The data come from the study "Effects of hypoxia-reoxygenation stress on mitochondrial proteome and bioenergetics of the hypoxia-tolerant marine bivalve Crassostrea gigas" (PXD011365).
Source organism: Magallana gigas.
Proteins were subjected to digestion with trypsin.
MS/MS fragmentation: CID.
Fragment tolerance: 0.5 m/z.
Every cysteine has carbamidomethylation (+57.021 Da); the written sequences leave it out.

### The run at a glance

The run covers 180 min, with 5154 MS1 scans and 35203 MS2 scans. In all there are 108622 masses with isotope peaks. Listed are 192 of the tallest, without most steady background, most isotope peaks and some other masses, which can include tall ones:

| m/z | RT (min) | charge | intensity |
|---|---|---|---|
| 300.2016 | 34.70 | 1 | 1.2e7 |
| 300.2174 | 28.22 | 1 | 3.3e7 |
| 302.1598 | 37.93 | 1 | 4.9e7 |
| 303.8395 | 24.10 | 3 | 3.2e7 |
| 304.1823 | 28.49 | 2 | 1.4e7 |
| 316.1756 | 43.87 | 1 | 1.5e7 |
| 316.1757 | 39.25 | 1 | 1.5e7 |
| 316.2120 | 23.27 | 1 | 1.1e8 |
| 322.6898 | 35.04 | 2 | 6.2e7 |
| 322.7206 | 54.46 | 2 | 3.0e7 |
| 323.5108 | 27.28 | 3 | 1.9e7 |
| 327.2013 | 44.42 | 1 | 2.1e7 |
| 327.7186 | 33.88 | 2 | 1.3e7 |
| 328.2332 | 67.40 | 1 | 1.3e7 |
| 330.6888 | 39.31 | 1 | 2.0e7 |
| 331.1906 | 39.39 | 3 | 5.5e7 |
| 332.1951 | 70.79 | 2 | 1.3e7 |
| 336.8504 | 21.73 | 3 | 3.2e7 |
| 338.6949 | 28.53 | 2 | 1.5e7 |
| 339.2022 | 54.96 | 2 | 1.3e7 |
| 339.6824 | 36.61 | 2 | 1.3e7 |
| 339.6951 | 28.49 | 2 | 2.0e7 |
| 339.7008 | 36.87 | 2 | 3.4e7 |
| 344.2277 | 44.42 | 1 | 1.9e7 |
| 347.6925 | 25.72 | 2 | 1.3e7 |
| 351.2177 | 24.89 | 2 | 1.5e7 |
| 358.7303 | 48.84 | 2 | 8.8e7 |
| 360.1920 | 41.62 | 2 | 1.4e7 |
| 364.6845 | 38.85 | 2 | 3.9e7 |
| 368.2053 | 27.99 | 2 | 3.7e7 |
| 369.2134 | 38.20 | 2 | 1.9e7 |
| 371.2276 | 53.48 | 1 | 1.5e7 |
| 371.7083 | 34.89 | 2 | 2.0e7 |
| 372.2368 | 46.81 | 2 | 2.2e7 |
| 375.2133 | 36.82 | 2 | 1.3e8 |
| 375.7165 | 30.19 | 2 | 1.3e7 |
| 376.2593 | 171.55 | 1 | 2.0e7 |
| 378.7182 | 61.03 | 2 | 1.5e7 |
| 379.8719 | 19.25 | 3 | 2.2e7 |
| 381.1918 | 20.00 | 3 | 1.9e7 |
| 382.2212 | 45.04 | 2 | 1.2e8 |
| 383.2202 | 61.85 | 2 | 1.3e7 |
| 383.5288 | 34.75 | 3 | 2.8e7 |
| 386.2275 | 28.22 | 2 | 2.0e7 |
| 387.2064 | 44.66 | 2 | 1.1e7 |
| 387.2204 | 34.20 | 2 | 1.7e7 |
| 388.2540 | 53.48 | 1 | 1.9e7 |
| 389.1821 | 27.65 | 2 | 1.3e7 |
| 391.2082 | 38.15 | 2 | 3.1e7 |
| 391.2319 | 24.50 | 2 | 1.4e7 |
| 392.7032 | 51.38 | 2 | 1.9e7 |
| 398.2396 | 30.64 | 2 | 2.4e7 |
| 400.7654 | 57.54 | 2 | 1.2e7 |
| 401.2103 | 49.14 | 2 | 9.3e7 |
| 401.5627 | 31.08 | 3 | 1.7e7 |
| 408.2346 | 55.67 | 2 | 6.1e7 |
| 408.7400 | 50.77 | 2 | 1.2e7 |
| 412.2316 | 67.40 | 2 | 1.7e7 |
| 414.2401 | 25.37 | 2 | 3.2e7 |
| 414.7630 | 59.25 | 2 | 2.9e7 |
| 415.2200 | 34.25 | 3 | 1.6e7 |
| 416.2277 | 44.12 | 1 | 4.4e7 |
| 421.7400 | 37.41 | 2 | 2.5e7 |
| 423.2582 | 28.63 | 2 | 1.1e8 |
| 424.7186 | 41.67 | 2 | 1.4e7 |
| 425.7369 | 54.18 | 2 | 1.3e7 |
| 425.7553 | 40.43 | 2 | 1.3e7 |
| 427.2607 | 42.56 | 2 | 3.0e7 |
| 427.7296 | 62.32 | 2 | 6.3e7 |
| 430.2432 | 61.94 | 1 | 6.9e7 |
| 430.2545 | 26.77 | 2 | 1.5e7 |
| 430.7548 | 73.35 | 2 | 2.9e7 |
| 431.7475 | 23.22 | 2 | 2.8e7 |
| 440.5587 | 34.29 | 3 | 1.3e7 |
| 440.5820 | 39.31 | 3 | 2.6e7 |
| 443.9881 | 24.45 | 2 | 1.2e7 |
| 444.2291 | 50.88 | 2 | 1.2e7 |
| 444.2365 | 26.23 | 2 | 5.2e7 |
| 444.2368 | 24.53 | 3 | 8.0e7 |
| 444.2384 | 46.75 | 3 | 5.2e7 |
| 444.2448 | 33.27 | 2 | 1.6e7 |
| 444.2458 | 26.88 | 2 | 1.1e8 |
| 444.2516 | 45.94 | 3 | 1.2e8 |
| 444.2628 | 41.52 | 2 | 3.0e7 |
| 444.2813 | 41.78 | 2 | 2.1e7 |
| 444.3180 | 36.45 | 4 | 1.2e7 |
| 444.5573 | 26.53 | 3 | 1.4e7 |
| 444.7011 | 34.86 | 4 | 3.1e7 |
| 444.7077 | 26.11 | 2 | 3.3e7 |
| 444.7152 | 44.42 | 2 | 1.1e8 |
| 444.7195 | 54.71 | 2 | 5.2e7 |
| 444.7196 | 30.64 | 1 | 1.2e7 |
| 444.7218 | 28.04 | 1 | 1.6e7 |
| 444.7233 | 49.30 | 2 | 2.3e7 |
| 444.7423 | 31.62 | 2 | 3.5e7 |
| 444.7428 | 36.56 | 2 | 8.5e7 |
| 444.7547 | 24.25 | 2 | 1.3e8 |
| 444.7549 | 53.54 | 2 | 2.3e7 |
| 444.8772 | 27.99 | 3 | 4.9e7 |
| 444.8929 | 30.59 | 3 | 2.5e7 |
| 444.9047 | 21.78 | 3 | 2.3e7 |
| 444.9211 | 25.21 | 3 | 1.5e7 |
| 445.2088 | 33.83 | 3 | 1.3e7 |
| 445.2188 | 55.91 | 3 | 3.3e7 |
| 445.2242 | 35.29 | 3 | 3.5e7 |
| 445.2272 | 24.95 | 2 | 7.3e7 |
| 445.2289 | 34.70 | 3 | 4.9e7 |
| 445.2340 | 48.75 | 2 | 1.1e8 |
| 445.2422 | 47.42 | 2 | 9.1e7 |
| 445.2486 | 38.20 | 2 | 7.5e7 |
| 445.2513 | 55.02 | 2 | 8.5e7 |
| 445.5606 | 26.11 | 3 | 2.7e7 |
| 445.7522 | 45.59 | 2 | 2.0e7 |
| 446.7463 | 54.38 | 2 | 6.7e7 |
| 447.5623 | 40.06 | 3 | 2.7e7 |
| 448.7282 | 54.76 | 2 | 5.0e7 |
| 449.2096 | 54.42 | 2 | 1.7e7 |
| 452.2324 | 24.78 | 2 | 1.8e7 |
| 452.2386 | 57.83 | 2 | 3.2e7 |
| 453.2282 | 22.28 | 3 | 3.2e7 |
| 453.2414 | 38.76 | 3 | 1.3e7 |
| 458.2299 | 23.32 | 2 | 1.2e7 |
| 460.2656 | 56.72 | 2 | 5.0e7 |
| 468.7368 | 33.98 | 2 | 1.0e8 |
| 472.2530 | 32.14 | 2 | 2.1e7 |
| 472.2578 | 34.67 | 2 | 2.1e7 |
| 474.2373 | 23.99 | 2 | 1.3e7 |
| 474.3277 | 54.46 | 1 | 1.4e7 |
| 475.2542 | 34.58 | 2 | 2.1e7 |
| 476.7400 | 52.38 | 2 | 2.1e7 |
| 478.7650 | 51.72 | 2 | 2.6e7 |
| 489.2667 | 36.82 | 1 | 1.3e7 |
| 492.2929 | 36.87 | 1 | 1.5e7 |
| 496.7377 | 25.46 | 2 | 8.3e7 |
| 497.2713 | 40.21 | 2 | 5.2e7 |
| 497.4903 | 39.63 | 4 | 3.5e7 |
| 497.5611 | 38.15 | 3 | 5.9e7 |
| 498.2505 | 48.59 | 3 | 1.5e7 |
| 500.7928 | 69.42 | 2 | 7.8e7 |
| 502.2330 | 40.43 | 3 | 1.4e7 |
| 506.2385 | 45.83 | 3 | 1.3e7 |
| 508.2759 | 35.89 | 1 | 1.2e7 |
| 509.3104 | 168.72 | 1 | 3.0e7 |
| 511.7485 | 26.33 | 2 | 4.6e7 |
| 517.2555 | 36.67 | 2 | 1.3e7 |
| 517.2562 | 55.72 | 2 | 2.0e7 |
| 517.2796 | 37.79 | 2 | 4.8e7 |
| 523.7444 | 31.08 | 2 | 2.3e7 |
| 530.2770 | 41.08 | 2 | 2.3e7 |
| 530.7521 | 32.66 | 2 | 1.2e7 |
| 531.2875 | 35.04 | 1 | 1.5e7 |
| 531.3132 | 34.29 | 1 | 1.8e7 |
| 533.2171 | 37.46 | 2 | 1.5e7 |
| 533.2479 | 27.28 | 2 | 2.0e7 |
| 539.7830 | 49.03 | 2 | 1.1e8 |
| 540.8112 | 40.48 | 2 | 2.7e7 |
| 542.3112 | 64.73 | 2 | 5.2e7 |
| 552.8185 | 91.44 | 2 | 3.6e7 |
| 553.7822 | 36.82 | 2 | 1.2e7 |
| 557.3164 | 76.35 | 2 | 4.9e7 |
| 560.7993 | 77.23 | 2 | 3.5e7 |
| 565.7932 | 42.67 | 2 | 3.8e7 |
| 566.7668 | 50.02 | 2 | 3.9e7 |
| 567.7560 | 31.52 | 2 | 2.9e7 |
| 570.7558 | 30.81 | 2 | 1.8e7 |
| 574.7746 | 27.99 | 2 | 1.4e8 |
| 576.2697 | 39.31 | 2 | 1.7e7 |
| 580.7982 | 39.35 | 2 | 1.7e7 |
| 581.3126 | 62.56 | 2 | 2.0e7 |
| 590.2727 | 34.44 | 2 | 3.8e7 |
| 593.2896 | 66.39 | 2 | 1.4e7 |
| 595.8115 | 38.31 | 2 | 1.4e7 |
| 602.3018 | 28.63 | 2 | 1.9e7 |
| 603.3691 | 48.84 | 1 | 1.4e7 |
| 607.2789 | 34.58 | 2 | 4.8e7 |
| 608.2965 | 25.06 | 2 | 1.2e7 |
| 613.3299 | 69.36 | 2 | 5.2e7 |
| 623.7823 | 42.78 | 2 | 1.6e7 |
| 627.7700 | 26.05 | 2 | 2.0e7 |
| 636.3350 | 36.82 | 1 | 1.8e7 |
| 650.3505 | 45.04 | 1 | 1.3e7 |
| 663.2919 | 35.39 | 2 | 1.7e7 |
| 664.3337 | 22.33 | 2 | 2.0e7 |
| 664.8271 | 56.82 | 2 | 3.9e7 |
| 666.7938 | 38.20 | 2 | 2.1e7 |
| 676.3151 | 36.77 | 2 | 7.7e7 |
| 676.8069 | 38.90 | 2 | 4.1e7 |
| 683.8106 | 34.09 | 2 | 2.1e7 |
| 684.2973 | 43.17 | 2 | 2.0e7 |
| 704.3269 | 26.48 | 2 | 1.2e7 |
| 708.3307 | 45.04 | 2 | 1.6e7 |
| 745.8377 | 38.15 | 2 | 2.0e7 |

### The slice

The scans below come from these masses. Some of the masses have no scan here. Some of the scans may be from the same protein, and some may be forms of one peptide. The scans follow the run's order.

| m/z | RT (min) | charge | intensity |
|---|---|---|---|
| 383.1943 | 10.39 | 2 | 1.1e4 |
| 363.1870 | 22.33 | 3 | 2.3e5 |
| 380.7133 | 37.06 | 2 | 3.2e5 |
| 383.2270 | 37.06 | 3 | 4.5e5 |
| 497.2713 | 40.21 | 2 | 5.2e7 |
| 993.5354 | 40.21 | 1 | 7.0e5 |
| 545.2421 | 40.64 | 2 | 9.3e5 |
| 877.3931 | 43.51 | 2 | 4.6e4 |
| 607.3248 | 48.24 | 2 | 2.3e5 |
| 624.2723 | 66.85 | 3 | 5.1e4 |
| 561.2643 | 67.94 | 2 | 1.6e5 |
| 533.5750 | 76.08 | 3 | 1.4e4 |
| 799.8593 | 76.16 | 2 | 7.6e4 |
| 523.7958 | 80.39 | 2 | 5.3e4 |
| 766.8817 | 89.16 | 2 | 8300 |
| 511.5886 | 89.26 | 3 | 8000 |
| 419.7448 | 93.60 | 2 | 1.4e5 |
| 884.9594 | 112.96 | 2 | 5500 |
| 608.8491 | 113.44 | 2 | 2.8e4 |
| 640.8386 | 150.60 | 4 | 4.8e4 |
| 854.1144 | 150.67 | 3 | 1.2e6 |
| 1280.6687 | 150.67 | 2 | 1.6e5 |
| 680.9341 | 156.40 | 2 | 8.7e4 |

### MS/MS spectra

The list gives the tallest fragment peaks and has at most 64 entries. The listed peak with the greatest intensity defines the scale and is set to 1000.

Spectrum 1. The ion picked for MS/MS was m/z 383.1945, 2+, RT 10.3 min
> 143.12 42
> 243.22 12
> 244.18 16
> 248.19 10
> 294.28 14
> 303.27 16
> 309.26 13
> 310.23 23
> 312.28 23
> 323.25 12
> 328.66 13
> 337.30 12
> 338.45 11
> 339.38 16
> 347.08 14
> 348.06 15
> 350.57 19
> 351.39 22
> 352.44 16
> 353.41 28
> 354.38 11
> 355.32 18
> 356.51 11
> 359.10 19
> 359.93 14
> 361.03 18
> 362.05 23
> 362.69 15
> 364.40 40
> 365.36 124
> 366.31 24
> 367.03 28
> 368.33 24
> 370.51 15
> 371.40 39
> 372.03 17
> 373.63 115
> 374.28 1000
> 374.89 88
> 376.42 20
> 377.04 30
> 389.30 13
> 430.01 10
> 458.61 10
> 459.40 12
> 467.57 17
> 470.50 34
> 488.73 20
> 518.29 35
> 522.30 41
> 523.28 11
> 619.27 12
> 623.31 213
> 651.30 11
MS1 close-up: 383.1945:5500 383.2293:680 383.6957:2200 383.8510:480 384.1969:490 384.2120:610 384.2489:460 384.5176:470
Interpreted peaks: 522.30 [y4]; 623.31 [y5]; 312.28 [y5++]; 143.12 [b2]; 374.28 [p-H2O++]; 523.28 [y4 isotope]
Candidate: AATDIM[Oxidation]K
How sure: high, 98%
Protein: a variant or close relative of Retinol dehydrogenase 13 (A0A8W8I872, Magallana gigas)

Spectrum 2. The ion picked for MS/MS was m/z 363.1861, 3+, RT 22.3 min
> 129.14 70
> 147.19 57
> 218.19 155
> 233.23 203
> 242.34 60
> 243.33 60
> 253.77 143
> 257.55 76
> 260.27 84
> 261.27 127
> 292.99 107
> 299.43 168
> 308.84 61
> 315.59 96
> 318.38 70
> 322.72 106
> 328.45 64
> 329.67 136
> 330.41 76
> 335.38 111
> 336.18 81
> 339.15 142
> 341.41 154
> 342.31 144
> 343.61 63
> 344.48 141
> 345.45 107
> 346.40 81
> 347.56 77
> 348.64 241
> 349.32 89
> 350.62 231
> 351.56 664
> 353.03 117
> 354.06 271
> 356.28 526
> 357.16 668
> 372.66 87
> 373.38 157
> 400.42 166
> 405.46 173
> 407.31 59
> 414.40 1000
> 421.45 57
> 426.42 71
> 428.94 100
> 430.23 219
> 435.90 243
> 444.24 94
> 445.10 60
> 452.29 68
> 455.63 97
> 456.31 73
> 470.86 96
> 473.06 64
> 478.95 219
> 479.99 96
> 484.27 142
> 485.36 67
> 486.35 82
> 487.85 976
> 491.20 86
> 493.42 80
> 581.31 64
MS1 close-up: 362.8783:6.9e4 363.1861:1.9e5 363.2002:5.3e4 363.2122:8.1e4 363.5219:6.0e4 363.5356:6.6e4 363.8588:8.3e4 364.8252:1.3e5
Interpreted peaks: 147.19 [y1]; 261.27 [y2]; 478.95 [y8++]; 260.27 [b2]; 373.38 [b3]; 414.40 [b7++]; 356.28 [y3-H2O or b3-NH3]
Candidate: MQIDPELNK
How sure: medium, 65%
Protein: Uncharacterized protein (A0A8W8JIY1, Magallana gigas), if the peptide is right

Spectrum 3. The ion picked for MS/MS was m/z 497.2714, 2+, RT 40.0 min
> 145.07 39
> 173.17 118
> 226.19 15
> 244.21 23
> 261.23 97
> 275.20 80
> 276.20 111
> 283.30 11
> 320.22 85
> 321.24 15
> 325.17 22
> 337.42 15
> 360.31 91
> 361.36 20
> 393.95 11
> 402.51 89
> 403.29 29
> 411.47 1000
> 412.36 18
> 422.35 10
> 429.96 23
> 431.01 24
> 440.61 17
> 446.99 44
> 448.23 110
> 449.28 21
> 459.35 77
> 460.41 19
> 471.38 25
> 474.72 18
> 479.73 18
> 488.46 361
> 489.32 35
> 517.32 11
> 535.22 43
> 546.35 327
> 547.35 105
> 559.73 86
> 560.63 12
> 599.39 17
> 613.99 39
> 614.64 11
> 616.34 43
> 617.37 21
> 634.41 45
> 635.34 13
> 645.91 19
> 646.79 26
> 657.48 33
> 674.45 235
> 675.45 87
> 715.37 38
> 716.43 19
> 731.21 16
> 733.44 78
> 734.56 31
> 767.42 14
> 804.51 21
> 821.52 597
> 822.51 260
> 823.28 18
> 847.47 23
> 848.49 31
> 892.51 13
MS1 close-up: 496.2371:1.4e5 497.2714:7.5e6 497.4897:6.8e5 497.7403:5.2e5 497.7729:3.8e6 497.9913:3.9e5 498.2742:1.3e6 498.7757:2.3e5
Interpreted peaks: 261.23 [y2]; 360.31 [y3]; 459.35 [y4]; 546.35 [y5]; 674.45 [y6]; 821.52 [y7]; 411.47 [y7++]; 446.99 [y8++]; 173.17 [b2]; 320.22 [b3]; 448.23 [b4]; 535.22 [b5]; 634.41 [b6]; 733.44 [b7]; 847.47 [b8]; 244.21 [y2-NH3]; 657.48 [y6-NH3]; 804.51 [y7-NH3]; 402.51 [y7-H2O++]; 616.34 [b6-H2O]; 715.37 [b7-H2O]; 145.07 [a2]; 488.46 [p-H2O++]; 361.36 [y3 isotope]; 449.28 [b4 isotope]; 460.41 [y4 isotope]; 547.35 [y5 isotope]; 635.34 [b6 isotope]; 675.45 [y6 isotope]; 734.56 [b7 isotope]; 822.51 [y7 isotope]
Candidate: TAFQSVVNK
How sure: high, 99%
Protein: Oligomycin sensitivity conferral protein (A0A8W8J504, Magallana gigas)

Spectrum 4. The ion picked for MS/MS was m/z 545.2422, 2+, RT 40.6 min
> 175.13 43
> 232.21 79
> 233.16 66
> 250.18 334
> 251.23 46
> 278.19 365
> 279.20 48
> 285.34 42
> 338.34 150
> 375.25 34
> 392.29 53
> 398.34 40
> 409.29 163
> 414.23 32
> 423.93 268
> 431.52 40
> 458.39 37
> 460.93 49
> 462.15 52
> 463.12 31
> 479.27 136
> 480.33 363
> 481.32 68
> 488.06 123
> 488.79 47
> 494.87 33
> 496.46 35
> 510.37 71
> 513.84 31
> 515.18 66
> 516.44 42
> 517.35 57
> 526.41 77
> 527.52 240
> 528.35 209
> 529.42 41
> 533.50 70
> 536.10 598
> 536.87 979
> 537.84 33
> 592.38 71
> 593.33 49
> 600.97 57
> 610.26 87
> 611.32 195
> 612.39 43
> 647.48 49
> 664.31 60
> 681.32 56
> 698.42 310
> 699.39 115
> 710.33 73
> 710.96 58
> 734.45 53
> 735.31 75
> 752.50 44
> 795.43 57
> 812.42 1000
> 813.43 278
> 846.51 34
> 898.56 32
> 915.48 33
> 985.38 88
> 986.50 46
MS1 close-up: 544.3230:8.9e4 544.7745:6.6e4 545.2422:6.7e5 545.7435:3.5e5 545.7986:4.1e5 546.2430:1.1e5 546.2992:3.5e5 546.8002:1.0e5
Interpreted peaks: 175.13 [y1]; 338.34 [y2]; 409.29 [y3]; 480.33 [y4]; 611.32 [y5]; 698.42 [y6]; 812.42 [y7]; 278.19 [b2]; 479.27 [b4]; 610.26 [b5]; 681.32 [b6]; 752.50 [b7]; 915.48 [b8]; 795.43 [y7-NH3]; 375.25 [b3-NH3]; 462.15 [b4-NH3]; 592.38 [b5-H2O]; 664.31 [b6-NH3]; 734.45 [b7-H2O]; 735.31 [b7-NH3]; 250.18 [a2]; 536.10 [p-H2O++]; 481.32 [y4 isotope]; 612.39 [y5 isotope]; 699.39 [y6 isotope]; 813.43 [y7 isotope]
Candidate: NYNSMAAYR
How sure: high, 99%
Protein: Retinol dehydrogenase 13 (A0A8W8I872, Magallana gigas)

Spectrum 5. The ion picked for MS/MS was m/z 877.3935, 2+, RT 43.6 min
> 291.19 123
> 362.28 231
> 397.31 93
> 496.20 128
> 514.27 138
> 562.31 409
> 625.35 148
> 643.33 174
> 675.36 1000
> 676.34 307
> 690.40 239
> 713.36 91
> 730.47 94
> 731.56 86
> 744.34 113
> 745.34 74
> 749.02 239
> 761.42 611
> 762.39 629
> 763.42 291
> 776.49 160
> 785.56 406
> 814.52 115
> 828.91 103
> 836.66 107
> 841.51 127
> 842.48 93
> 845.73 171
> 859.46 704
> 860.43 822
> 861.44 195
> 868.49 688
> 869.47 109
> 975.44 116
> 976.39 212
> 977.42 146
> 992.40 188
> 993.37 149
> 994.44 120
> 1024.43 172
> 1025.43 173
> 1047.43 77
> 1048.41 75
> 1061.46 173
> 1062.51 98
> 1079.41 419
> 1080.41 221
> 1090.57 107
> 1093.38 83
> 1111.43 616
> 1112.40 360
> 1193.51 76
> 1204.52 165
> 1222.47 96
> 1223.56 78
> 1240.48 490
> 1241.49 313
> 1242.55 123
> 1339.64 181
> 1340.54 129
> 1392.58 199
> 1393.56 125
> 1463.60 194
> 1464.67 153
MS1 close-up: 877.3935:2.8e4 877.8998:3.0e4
Interpreted peaks: 291.19 [y3]; 362.28 [y4]; 675.36 [y7]; 762.39 [y8]; 1024.43 [y10]; 1111.43 [y11]; 1240.48 [y12]; 1339.64 [y13]; 785.56 [y15++]; 514.27 [b5]; 643.33 [b6]; 730.47 [b7]; 992.40 [b9]; 1079.41 [b10]; 1392.58 [b13]; 1463.60 [b14]; 744.34 [y8-H2O]; 1222.47 [y12-H2O]; 776.49 [y15-H2O++]; 397.31 [b4-H2O]; 496.20 [b5-H2O]; 625.35 [b6-H2O]; 713.36 [b7-NH3]; 1061.46 [b10-H2O]; 868.49 [p-H2O++]; 676.34 [y7 isotope]; 763.42 [y8 isotope]; 993.37 [b9 isotope]; 1062.51 [b10-H2O isotope]; 1080.41 [b10 isotope]; 1112.40 [y11 isotope]; 1241.49 [y12 isotope]; 1340.54 [y13 isotope]; 1393.56 [b13 isotope]; 1464.67 [b14 isotope]
Candidate: ALTEVESM[Oxidation]DSPSEAGSK
How sure: high, 99%
Protein: PH domain-containing protein (A0A8W8KKY0, Magallana gigas)

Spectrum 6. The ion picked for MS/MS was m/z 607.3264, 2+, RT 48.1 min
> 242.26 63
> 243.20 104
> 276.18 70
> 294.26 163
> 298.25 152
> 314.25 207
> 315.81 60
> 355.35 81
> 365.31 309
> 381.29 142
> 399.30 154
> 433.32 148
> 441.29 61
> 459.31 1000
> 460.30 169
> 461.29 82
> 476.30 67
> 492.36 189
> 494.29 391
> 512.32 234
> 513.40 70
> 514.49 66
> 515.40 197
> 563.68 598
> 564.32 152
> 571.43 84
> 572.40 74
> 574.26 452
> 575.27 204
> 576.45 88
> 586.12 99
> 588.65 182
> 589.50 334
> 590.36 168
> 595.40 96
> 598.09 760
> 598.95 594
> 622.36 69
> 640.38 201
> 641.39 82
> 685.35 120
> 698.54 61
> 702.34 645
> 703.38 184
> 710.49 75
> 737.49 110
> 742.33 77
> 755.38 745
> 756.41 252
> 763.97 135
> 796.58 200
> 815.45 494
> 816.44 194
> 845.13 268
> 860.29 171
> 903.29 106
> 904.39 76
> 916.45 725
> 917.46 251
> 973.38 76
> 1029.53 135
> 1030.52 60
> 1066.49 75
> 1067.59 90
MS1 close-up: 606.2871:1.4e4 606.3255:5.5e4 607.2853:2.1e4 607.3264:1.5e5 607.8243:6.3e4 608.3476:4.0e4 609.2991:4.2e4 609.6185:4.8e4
Interpreted peaks: 459.31 [y4]; 574.26 [y5]; 702.34 [y6]; 815.45 [y7]; 916.45 [y8]; 1029.53 [y9]; 515.40 [y9++]; 563.68 [y10++]; 298.25 [b3]; 399.30 [b4]; 512.32 [b5]; 640.38 [b6]; 755.38 [b7]; 1067.59 [b10]; 441.29 [y4-H2O]; 685.35 [y6-NH3]; 381.29 [b4-H2O]; 494.29 [b5-H2O]; 622.36 [b6-H2O]; 598.09 [p-H2O++]; 460.30 [y4 isotope]; 513.40 [b5 isotope]; 575.27 [y5 isotope]; 641.39 [b6 isotope]; 703.38 [y6 isotope]; 756.41 [b7 isotope]; 816.44 [y7 isotope]; 917.46 [y8 isotope]; 1030.52 [y9 isotope]
Candidate: SPITLQDPNTK
How sure: high, 99%
Protein: NADH-cytochrome b5 reductase (A0A8W8MU76, Magallana gigas)

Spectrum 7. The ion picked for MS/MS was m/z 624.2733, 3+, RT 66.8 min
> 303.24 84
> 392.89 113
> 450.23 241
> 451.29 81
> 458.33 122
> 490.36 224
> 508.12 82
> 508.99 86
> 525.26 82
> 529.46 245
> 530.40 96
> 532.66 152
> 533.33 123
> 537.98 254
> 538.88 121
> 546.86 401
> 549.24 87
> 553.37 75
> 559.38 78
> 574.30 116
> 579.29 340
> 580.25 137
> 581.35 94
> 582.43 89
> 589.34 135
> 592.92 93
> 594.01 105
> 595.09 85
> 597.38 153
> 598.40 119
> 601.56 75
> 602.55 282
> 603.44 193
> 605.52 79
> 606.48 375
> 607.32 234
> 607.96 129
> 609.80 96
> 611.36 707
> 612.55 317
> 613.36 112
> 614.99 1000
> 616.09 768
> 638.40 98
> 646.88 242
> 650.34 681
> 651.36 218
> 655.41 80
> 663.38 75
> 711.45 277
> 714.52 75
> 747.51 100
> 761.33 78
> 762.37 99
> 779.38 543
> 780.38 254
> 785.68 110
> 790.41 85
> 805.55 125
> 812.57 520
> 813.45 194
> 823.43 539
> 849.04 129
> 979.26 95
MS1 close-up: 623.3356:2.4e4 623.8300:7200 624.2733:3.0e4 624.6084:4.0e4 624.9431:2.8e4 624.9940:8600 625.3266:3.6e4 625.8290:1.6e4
Interpreted peaks: 303.24 [y2]; 450.23 [y3]; 579.29 [y4]; 650.34 [y5]; 779.38 [y6]; 812.57 [y13++]; 508.12 [b4]; 979.26 [b8]; 490.36 [b8++]; 546.86 [b9++]; 611.36 [b10++]; 646.88 [b11++]; 711.45 [b12++]; 849.04 [b14++]; 761.33 [y6-H2O]; 762.37 [y6-NH3]; 451.29 [y3 isotope]; 580.25 [y4 isotope]; 651.36 [y5 isotope]; 780.38 [y6 isotope]
Candidate: SCMENKNDLEAEFQR
How sure: high, 99%
Protein: Secreted protein (A0A8W8LQX9, Magallana gigas)

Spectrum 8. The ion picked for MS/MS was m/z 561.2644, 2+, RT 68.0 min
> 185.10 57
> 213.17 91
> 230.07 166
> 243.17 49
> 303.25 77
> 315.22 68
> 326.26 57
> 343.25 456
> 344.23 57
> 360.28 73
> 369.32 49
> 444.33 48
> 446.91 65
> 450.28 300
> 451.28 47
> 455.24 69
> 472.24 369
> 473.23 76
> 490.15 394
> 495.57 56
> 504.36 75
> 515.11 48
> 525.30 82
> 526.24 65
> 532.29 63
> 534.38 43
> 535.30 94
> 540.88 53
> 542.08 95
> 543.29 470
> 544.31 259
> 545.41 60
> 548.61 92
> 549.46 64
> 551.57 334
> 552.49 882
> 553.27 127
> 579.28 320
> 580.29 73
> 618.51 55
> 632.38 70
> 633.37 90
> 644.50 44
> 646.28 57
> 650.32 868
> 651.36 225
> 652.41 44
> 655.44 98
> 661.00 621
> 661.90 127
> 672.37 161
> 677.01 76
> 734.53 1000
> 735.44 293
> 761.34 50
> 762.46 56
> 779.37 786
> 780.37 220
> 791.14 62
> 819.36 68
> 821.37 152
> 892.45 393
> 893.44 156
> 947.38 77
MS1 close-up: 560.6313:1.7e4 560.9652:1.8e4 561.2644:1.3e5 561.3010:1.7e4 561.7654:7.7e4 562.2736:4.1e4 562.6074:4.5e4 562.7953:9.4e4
Against scan 7, the neutral mass is about 749.28 Da lighter. Recurring here: scan 7's y2, y3, y4, y5 and y6. Moved by the same mass: that scan's b8 to 230.07 (b2 here).
Interpreted peaks: 303.25 [y2]; 450.28 [y3]; 579.28 [y4]; 650.32 [y5]; 779.37 [y6]; 892.45 [y7]; 446.91 [y7++]; 504.36 [y8++]; 230.07 [b2]; 343.25 [b3]; 472.24 [b4]; 543.29 [b5]; 672.37 [b6]; 819.36 [b7]; 947.38 [b8]; 632.38 [y5-H2O]; 633.37 [y5-NH3]; 761.34 [y6-H2O]; 213.17 [b2-NH3]; 455.24 [b4-NH3]; 525.30 [b5-H2O]; 315.22 [a3]; 552.49 [p-H2O++]; 451.28 [y3 isotope]; 473.23 [b4 isotope]; 580.29 [y4 isotope]; 651.36 [y5 isotope]; 780.37 [y6 isotope]; 893.44 [y7 isotope]
Candidate: NDLEAEFQR
How sure: high, 99%
Protein: Secreted protein (A0A8W8LQX9, Magallana gigas)

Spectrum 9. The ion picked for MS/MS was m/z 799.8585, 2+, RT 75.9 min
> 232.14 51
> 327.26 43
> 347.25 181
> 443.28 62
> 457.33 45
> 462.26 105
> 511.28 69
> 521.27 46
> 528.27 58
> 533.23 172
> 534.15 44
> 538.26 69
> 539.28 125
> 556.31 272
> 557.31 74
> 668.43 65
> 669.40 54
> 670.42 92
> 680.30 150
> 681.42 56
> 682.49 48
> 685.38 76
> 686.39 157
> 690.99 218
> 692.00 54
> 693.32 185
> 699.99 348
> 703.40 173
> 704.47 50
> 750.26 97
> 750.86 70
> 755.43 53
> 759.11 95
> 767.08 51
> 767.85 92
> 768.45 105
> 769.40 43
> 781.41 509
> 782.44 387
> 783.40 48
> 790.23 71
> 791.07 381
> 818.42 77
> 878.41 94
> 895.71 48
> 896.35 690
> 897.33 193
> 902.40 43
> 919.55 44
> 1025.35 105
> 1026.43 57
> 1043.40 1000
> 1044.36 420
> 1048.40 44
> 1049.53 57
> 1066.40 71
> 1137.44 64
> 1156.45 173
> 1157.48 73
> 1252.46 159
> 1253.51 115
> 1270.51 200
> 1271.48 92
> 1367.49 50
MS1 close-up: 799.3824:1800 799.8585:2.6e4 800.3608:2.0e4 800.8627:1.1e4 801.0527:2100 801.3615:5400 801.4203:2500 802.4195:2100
Interpreted peaks: 232.14 [y2]; 347.25 [y3]; 462.26 [y4]; 533.23 [y5]; 680.30 [y6]; 781.41 [y7]; 896.35 [y8]; 1043.40 [y9]; 1156.45 [y10]; 1270.51 [y11]; 699.99 [y12++]; 750.26 [y13++]; 443.28 [b4]; 556.31 [b5]; 703.40 [b6]; 818.42 [b7]; 919.55 [b8]; 1066.40 [b9]; 1137.44 [b10]; 1252.46 [b11]; 1367.49 [b12]; 878.41 [y8-H2O]; 1025.35 [y9-H2O]; 690.99 [y12-H2O++]; 538.26 [b5-H2O]; 539.28 [b5-NH3]; 685.38 [b6-H2O]; 686.39 [b6-NH3]; 902.40 [b8-NH3]; 1048.40 [b9-H2O]; 1049.53 [b9-NH3]; 528.27 [a5]; 791.07 [p-H2O++]; 534.15 [y5 isotope]; 557.31 [b5 isotope]; 681.42 [y6 isotope]; 704.47 [b6 isotope]; 897.33 [y8 isotope]; 1044.36 [y9 isotope]; 1157.48 [y10 isotope]; 1271.48 [y11 isotope]
Candidate: VTQNLFDTM[Oxidation]ADN[Deamidated]GR
How sure: high, 99%
Protein: Oligomycin sensitivity conferral protein (A0A8W8J504, Magallana gigas)

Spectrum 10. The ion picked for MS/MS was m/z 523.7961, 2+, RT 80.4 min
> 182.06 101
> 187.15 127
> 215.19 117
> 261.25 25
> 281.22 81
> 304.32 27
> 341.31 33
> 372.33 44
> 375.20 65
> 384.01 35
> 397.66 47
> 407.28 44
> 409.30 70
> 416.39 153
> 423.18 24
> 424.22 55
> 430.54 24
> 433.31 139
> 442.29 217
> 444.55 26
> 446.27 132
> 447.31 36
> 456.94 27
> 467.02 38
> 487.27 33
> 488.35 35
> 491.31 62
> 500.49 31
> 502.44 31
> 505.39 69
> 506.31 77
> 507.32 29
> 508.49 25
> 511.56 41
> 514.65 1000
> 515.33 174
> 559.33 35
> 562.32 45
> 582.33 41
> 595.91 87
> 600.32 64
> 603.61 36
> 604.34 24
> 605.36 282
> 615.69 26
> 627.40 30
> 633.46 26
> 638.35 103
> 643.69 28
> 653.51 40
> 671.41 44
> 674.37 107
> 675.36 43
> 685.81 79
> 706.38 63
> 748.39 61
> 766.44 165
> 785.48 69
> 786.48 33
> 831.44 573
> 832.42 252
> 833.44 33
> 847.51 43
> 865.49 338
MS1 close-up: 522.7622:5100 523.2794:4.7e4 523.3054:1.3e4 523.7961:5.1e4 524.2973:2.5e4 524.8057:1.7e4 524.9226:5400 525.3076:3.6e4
Interpreted peaks: 182.06 [y1]; 281.22 [y2]; 409.30 [y3]; 605.36 [y5]; 706.38 [y6]; 341.31 [b3]; 442.29 [b4]; 638.35 [b6]; 766.44 [b7]; 865.49 [b8]; 491.31 [y4-NH3]; 424.22 [b4-H2O]; 748.39 [b7-H2O]; 847.51 [b8-H2O]; 514.65 [p-H2O++]
Candidate: LVQTPVQVY
How sure: high, 99%
Protein: Oligomycin sensitivity conferral protein (A0A8W8J504, Magallana gigas)

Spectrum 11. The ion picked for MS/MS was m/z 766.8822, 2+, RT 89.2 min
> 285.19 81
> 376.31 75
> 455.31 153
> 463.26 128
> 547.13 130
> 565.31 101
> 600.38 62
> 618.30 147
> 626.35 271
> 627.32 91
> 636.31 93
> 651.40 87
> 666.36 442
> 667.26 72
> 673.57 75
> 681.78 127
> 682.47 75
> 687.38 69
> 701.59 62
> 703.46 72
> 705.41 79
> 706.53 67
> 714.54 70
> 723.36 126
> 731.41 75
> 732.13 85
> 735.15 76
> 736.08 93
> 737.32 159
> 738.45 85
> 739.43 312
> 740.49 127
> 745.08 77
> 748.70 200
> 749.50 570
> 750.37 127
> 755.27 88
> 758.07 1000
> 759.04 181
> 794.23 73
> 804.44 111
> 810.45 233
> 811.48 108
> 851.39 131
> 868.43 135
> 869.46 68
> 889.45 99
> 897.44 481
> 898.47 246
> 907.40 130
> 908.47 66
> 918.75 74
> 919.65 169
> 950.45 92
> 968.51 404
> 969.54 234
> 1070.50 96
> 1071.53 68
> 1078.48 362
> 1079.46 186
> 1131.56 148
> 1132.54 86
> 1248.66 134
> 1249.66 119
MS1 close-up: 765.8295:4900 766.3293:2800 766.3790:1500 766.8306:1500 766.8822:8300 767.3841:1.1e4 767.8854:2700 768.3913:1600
Interpreted peaks: 376.31 [y4]; 463.26 [y5]; 626.35 [y6]; 739.43 [y7]; 810.45 [y8]; 897.44 [y9]; 968.51 [y10]; 1131.56 [y11]; 681.78 [y14++]; 565.31 [b6]; 636.31 [b7]; 723.36 [b8]; 794.23 [b9]; 907.40 [b10]; 1070.50 [b11]; 950.45 [y10-H2O]; 618.30 [b7-H2O]; 705.41 [b8-H2O]; 889.45 [b10-H2O]; 758.07 [p-H2O++]; 627.32 [y6 isotope]; 740.49 [y7 isotope]; 811.48 [y8 isotope]; 898.47 [y9 isotope]; 908.47 [b10 isotope]; 969.54 [y10 isotope]; 1071.53 [b11 isotope]; 1132.54 [y11 isotope]
Candidate: GLSGSYASALYSAASK
How sure: high, 99%
Protein: Oligomycin sensitivity conferral protein (A0A8W8J504, Magallana gigas)

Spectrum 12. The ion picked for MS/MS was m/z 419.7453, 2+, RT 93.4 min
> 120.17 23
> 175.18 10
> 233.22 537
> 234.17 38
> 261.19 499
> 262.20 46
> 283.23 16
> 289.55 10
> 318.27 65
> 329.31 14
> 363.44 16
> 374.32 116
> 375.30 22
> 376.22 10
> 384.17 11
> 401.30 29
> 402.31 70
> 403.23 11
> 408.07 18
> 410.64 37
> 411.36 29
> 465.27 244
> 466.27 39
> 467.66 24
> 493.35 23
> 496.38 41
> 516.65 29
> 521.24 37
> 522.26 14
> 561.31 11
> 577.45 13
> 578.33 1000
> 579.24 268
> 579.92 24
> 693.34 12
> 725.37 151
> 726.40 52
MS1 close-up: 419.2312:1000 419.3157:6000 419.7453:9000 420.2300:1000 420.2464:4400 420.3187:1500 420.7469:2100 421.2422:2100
Interpreted peaks: 318.27 [y3]; 465.27 [y4]; 578.33 [y5]; 725.37 [y6]; 374.32 [b3]; 521.24 [b4]; 233.22 [a2]; 493.35 [a4]; 261.19 [y2 or b2]; 120.17 [imm. F]; 375.30 [b3 isotope]; 466.27 [y4 isotope]; 522.26 [b4 isotope]; 579.24 [y5 isotope]; 726.40 [y6 isotope]
Candidate: IFLFGNK
How sure: high, 99%
Protein: NADH-cytochrome b5 reductase (A0A8W8MU76, Magallana gigas)

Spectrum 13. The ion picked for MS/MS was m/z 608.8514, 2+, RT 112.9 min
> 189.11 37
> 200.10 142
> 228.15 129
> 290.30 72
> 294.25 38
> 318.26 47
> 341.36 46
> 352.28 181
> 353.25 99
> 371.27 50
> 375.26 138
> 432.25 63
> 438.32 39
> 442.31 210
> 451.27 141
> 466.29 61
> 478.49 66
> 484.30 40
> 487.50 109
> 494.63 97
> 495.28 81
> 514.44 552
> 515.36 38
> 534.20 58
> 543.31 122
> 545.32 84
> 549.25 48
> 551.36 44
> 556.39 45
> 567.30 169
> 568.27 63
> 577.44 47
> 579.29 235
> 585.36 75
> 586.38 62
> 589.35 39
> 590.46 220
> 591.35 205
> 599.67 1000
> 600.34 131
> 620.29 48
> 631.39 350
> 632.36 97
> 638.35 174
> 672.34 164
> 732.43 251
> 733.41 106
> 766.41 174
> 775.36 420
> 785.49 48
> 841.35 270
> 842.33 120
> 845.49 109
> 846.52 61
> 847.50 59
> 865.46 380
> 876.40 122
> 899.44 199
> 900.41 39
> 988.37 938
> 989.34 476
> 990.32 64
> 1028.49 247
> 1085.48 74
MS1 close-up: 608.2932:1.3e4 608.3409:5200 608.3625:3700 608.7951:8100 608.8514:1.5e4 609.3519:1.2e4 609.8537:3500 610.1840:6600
Relative to scan 10, the neutral mass is about 170.11 Da heavier. The peaks in common include scan 10's b4, b6, b7 and b8. Shifted by that mass: that scan's y1 to 352.28 (y3 here), y2 to 451.27 (y4 here), y3 to 579.29 (y5 here), y5 to 775.36 (y7 here), y6 to 876.40 (y8 here).
Interpreted peaks: 189.11 [y2]; 352.28 [y3]; 451.27 [y4]; 579.29 [y5]; 775.36 [y7]; 876.40 [y8]; 442.31 [b4]; 638.35 [b6]; 766.41 [b7]; 865.46 [b8]; 1028.49 [b9]; 620.29 [b6-H2O]; 599.67 [p-H2O++]
Candidate: LVQTPVQVYGL
How sure: high, 99%
Protein: Oligomycin sensitivity conferral protein (A0A8W8J504, Magallana gigas)

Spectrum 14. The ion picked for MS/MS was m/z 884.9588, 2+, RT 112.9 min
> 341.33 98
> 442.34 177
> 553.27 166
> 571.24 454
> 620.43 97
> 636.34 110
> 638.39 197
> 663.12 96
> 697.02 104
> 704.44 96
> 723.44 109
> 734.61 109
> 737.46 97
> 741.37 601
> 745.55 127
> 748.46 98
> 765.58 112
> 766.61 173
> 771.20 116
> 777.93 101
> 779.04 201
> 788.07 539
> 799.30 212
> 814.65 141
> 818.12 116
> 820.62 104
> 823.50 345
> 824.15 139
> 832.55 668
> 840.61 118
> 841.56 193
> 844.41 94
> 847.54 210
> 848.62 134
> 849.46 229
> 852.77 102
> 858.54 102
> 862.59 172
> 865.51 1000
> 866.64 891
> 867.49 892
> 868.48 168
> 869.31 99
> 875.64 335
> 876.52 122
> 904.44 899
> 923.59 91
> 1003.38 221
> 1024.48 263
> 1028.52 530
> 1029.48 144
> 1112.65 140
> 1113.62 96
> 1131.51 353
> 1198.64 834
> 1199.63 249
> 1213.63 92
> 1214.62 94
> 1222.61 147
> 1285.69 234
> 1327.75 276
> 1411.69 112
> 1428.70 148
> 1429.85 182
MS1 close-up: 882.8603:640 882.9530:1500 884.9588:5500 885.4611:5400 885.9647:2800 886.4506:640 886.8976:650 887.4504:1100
Compared with scan 13, this peptide measures about 552.21 Da heavier. Shared peaks include scan 13's b4, b6, b8 and b9. Shifted by that mass: that scan's y2 to 741.37 (y8 here), y3 to 904.44 (y9 here), y4 to 1003.38 (y10 here), y5 to 1131.51 (y11 here), y7 to 1327.75 (y13 here).
Interpreted peaks: 571.24 [y6]; 741.37 [y8]; 904.44 [y9]; 1003.38 [y10]; 1131.51 [y11]; 1327.75 [y13]; 1428.70 [y14]; 341.33 [b3]; 442.34 [b4]; 638.39 [b6]; 865.51 [b8]; 1028.52 [b9]; 1198.64 [b11]; 1285.69 [b12]; 1429.85 [b14]; 553.27 [y6-H2O]; 620.43 [b6-H2O]; 748.46 [b7-H2O]; 847.54 [b8-H2O]; 1411.69 [y14-NH3 or b14-H2O]; 875.64 [p-H2O++]; 848.62 [b8-H2O isotope]; 1029.48 [b9 isotope]; 1199.63 [b11 isotope]
Candidate: LVQTPVQVYGLSGSYAS
How sure: high, 99%
Protein: Oligomycin sensitivity conferral protein (A0A8W8J504, Magallana gigas)

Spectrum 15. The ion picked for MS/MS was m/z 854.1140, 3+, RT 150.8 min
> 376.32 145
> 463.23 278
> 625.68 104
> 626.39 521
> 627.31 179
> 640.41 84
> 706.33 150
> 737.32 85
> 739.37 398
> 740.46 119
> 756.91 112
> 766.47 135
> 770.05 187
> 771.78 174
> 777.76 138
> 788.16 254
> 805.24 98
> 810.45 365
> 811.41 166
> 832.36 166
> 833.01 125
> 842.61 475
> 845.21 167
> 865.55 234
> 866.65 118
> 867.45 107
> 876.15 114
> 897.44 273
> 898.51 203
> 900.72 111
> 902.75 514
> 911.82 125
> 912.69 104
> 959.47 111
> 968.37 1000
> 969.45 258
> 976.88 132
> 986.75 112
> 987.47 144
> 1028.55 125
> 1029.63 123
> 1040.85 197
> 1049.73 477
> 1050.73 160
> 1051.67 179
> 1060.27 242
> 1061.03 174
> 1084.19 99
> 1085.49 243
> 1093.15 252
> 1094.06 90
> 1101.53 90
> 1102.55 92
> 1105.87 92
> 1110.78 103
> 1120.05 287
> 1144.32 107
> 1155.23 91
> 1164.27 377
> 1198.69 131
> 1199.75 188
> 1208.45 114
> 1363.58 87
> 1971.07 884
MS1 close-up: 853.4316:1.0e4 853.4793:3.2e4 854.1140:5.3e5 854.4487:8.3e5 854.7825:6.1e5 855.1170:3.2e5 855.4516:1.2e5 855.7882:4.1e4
Compared with scan 14, this peptide measures about 791.42 Da heavier. Recurring here: that scan's b8, b9 and b11.
Interpreted peaks: 376.32 [y4]; 463.23 [y5]; 626.39 [y6]; 739.37 [y7]; 810.45 [y8]; 897.44 [y9]; 1060.27 [y21++]; 1110.78 [y22++]; 766.47 [b7]; 865.55 [b8]; 1028.55 [b9]; 1085.49 [b10]; 1198.69 [b11]; 832.36 [b16++]; 876.15 [b17++]; 911.82 [b18++]; 1049.73 [b20++]; 1093.15 [b21++]; 1164.27 [b23++]; 1101.53 [y22-H2O++]; 706.33 [b14-H2O++]; 902.75 [b18-H2O++]; 1084.19 [b21-H2O++]; 1155.23 [b23-H2O++]; 968.37 [y10 or b19++]; 627.31 [y6 isotope]; 740.46 [y7 isotope]; 811.41 [y8 isotope]; 866.65 [b8 isotope]
Candidate: LVQTPVQVYGLSGSYASALYSAASK
How sure: high, 99%
Protein: Oligomycin sensitivity conferral protein (A0A8W8J504, Magallana gigas)

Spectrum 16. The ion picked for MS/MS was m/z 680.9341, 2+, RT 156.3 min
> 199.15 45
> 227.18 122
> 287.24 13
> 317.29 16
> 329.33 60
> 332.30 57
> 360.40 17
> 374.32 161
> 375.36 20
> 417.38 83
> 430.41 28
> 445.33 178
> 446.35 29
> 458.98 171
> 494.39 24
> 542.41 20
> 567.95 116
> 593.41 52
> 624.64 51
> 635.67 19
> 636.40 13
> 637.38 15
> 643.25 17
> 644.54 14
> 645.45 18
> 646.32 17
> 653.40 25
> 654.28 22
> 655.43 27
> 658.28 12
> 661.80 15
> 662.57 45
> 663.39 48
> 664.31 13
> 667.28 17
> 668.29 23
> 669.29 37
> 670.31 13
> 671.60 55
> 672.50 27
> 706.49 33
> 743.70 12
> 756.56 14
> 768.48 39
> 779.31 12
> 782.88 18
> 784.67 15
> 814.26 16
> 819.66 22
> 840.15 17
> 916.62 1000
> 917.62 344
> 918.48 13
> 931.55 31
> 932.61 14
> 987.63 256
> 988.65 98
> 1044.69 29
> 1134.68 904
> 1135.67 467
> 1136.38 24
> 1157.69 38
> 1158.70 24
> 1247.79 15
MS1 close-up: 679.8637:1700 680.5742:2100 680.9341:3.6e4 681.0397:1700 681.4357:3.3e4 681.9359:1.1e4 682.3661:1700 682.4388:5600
Interpreted peaks: 430.41 [y4]; 593.41 [y5]; 706.49 [y6]; 819.66 [y7]; 916.62 [y8]; 458.98 [y8++]; 987.63 [y9]; 494.39 [y9++]; 1134.68 [y10]; 567.95 [y10++]; 624.64 [y11++]; 227.18 [b2]; 374.32 [b3]; 445.33 [b4]; 655.43 [b6]; 768.48 [b7]; 931.55 [b8]; 1044.69 [b9]; 1157.69 [b10]; 199.15 [a2]; 417.38 [a4]; 375.36 [b3 isotope]; 446.35 [b4 isotope]; 917.62 [y8 isotope]; 932.61 [b8 isotope]; 988.65 [y9 isotope]; 1135.67 [y10 isotope]; 1158.70 [b10 isotope]
Candidate: ILFAPIIYIIGK
How sure: high, 99%
Protein: Retinol dehydrogenase 13 (A0A8W8I872, Magallana gigas)

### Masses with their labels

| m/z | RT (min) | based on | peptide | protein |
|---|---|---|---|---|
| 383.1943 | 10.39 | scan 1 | AATDIM[Oxidation]K | a variant or close relative of Retinol dehydrogenase 13 (A0A8W8I872) |
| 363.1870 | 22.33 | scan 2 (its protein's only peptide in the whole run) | MQIDPELNK (uncertain) | Uncharacterized protein (A0A8W8JIY1), if the peptide is right (rests on one peptide) |
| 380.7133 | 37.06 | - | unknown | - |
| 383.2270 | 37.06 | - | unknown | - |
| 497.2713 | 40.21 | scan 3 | TAFQSVVNK | Oligomycin sensitivity conferral protein (A0A8W8J504) |
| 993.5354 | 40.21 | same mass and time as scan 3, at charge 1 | TAFQSVVNK | Oligomycin sensitivity conferral protein (A0A8W8J504) |
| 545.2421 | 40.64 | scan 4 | NYNSMAAYR | Retinol dehydrogenase 13 (A0A8W8I872) |
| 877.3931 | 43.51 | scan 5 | ALTEVESM[Oxidation]DSPSEAGSK | PH domain-containing protein (A0A8W8KKY0) |
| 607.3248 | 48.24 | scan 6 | SPITLQDPNTK | NADH-cytochrome b5 reductase (A0A8W8MU76) |
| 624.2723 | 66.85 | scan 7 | SCMENKNDLEAEFQR | Secreted protein (A0A8W8LQX9) |
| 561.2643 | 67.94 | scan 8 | NDLEAEFQR | Secreted protein (A0A8W8LQX9) |
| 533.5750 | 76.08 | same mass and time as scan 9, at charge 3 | VTQNLFDTM[Oxidation]ADN[Deamidated]GR | Oligomycin sensitivity conferral protein (A0A8W8J504) |
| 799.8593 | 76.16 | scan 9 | VTQNLFDTM[Oxidation]ADN[Deamidated]GR | Oligomycin sensitivity conferral protein (A0A8W8J504) |
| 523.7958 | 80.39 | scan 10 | LVQTPVQVY | Oligomycin sensitivity conferral protein (A0A8W8J504) |
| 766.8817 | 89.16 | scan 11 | GLSGSYASALYSAASK | Oligomycin sensitivity conferral protein (A0A8W8J504) |
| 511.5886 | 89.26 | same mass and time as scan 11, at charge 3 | GLSGSYASALYSAASK | Oligomycin sensitivity conferral protein (A0A8W8J504) |
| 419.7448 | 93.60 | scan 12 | IFLFGNK | NADH-cytochrome b5 reductase (A0A8W8MU76) |
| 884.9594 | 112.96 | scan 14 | LVQTPVQVYGLSGSYAS | Oligomycin sensitivity conferral protein (A0A8W8J504) |
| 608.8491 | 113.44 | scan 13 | LVQTPVQVYGL | Oligomycin sensitivity conferral protein (A0A8W8J504) |
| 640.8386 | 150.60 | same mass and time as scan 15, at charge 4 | LVQTPVQVYGLSGSYASALYSAASK | Oligomycin sensitivity conferral protein (A0A8W8J504) |
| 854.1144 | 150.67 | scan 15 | LVQTPVQVYGLSGSYASALYSAASK | Oligomycin sensitivity conferral protein (A0A8W8J504) |
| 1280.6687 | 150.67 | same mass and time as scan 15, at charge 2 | LVQTPVQVYGLSGSYASALYSAASK | Oligomycin sensitivity conferral protein (A0A8W8J504) |
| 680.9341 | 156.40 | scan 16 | ILFAPIIYIIGK | Retinol dehydrogenase 13 (A0A8W8I872) |

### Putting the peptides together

- Scans 1, 4 and 16: 3 peptides of Retinol dehydrogenase 13 (A0A8W8I872, Magallana gigas) or of its close relatives.
- Scans 3, 9, 10, 11, 13, 14 and 15: 7 peptides of Oligomycin sensitivity conferral protein (A0A8W8J504, Magallana gigas). These scans cover residues 22-46, 86-94 and 100-113 of its 210 residues.
- Scans 6 and 12: 2 peptides of NADH-cytochrome b5 reductase (A0A8W8MU76, Magallana gigas). These scans cover residues 27-33 and 38-48 of its 307 residues.
- Scans 7 and 8: 2 peptides of Secreted protein (A0A8W8LQX9, Magallana gigas). These scans cover residues 47-61 of its 254 residues.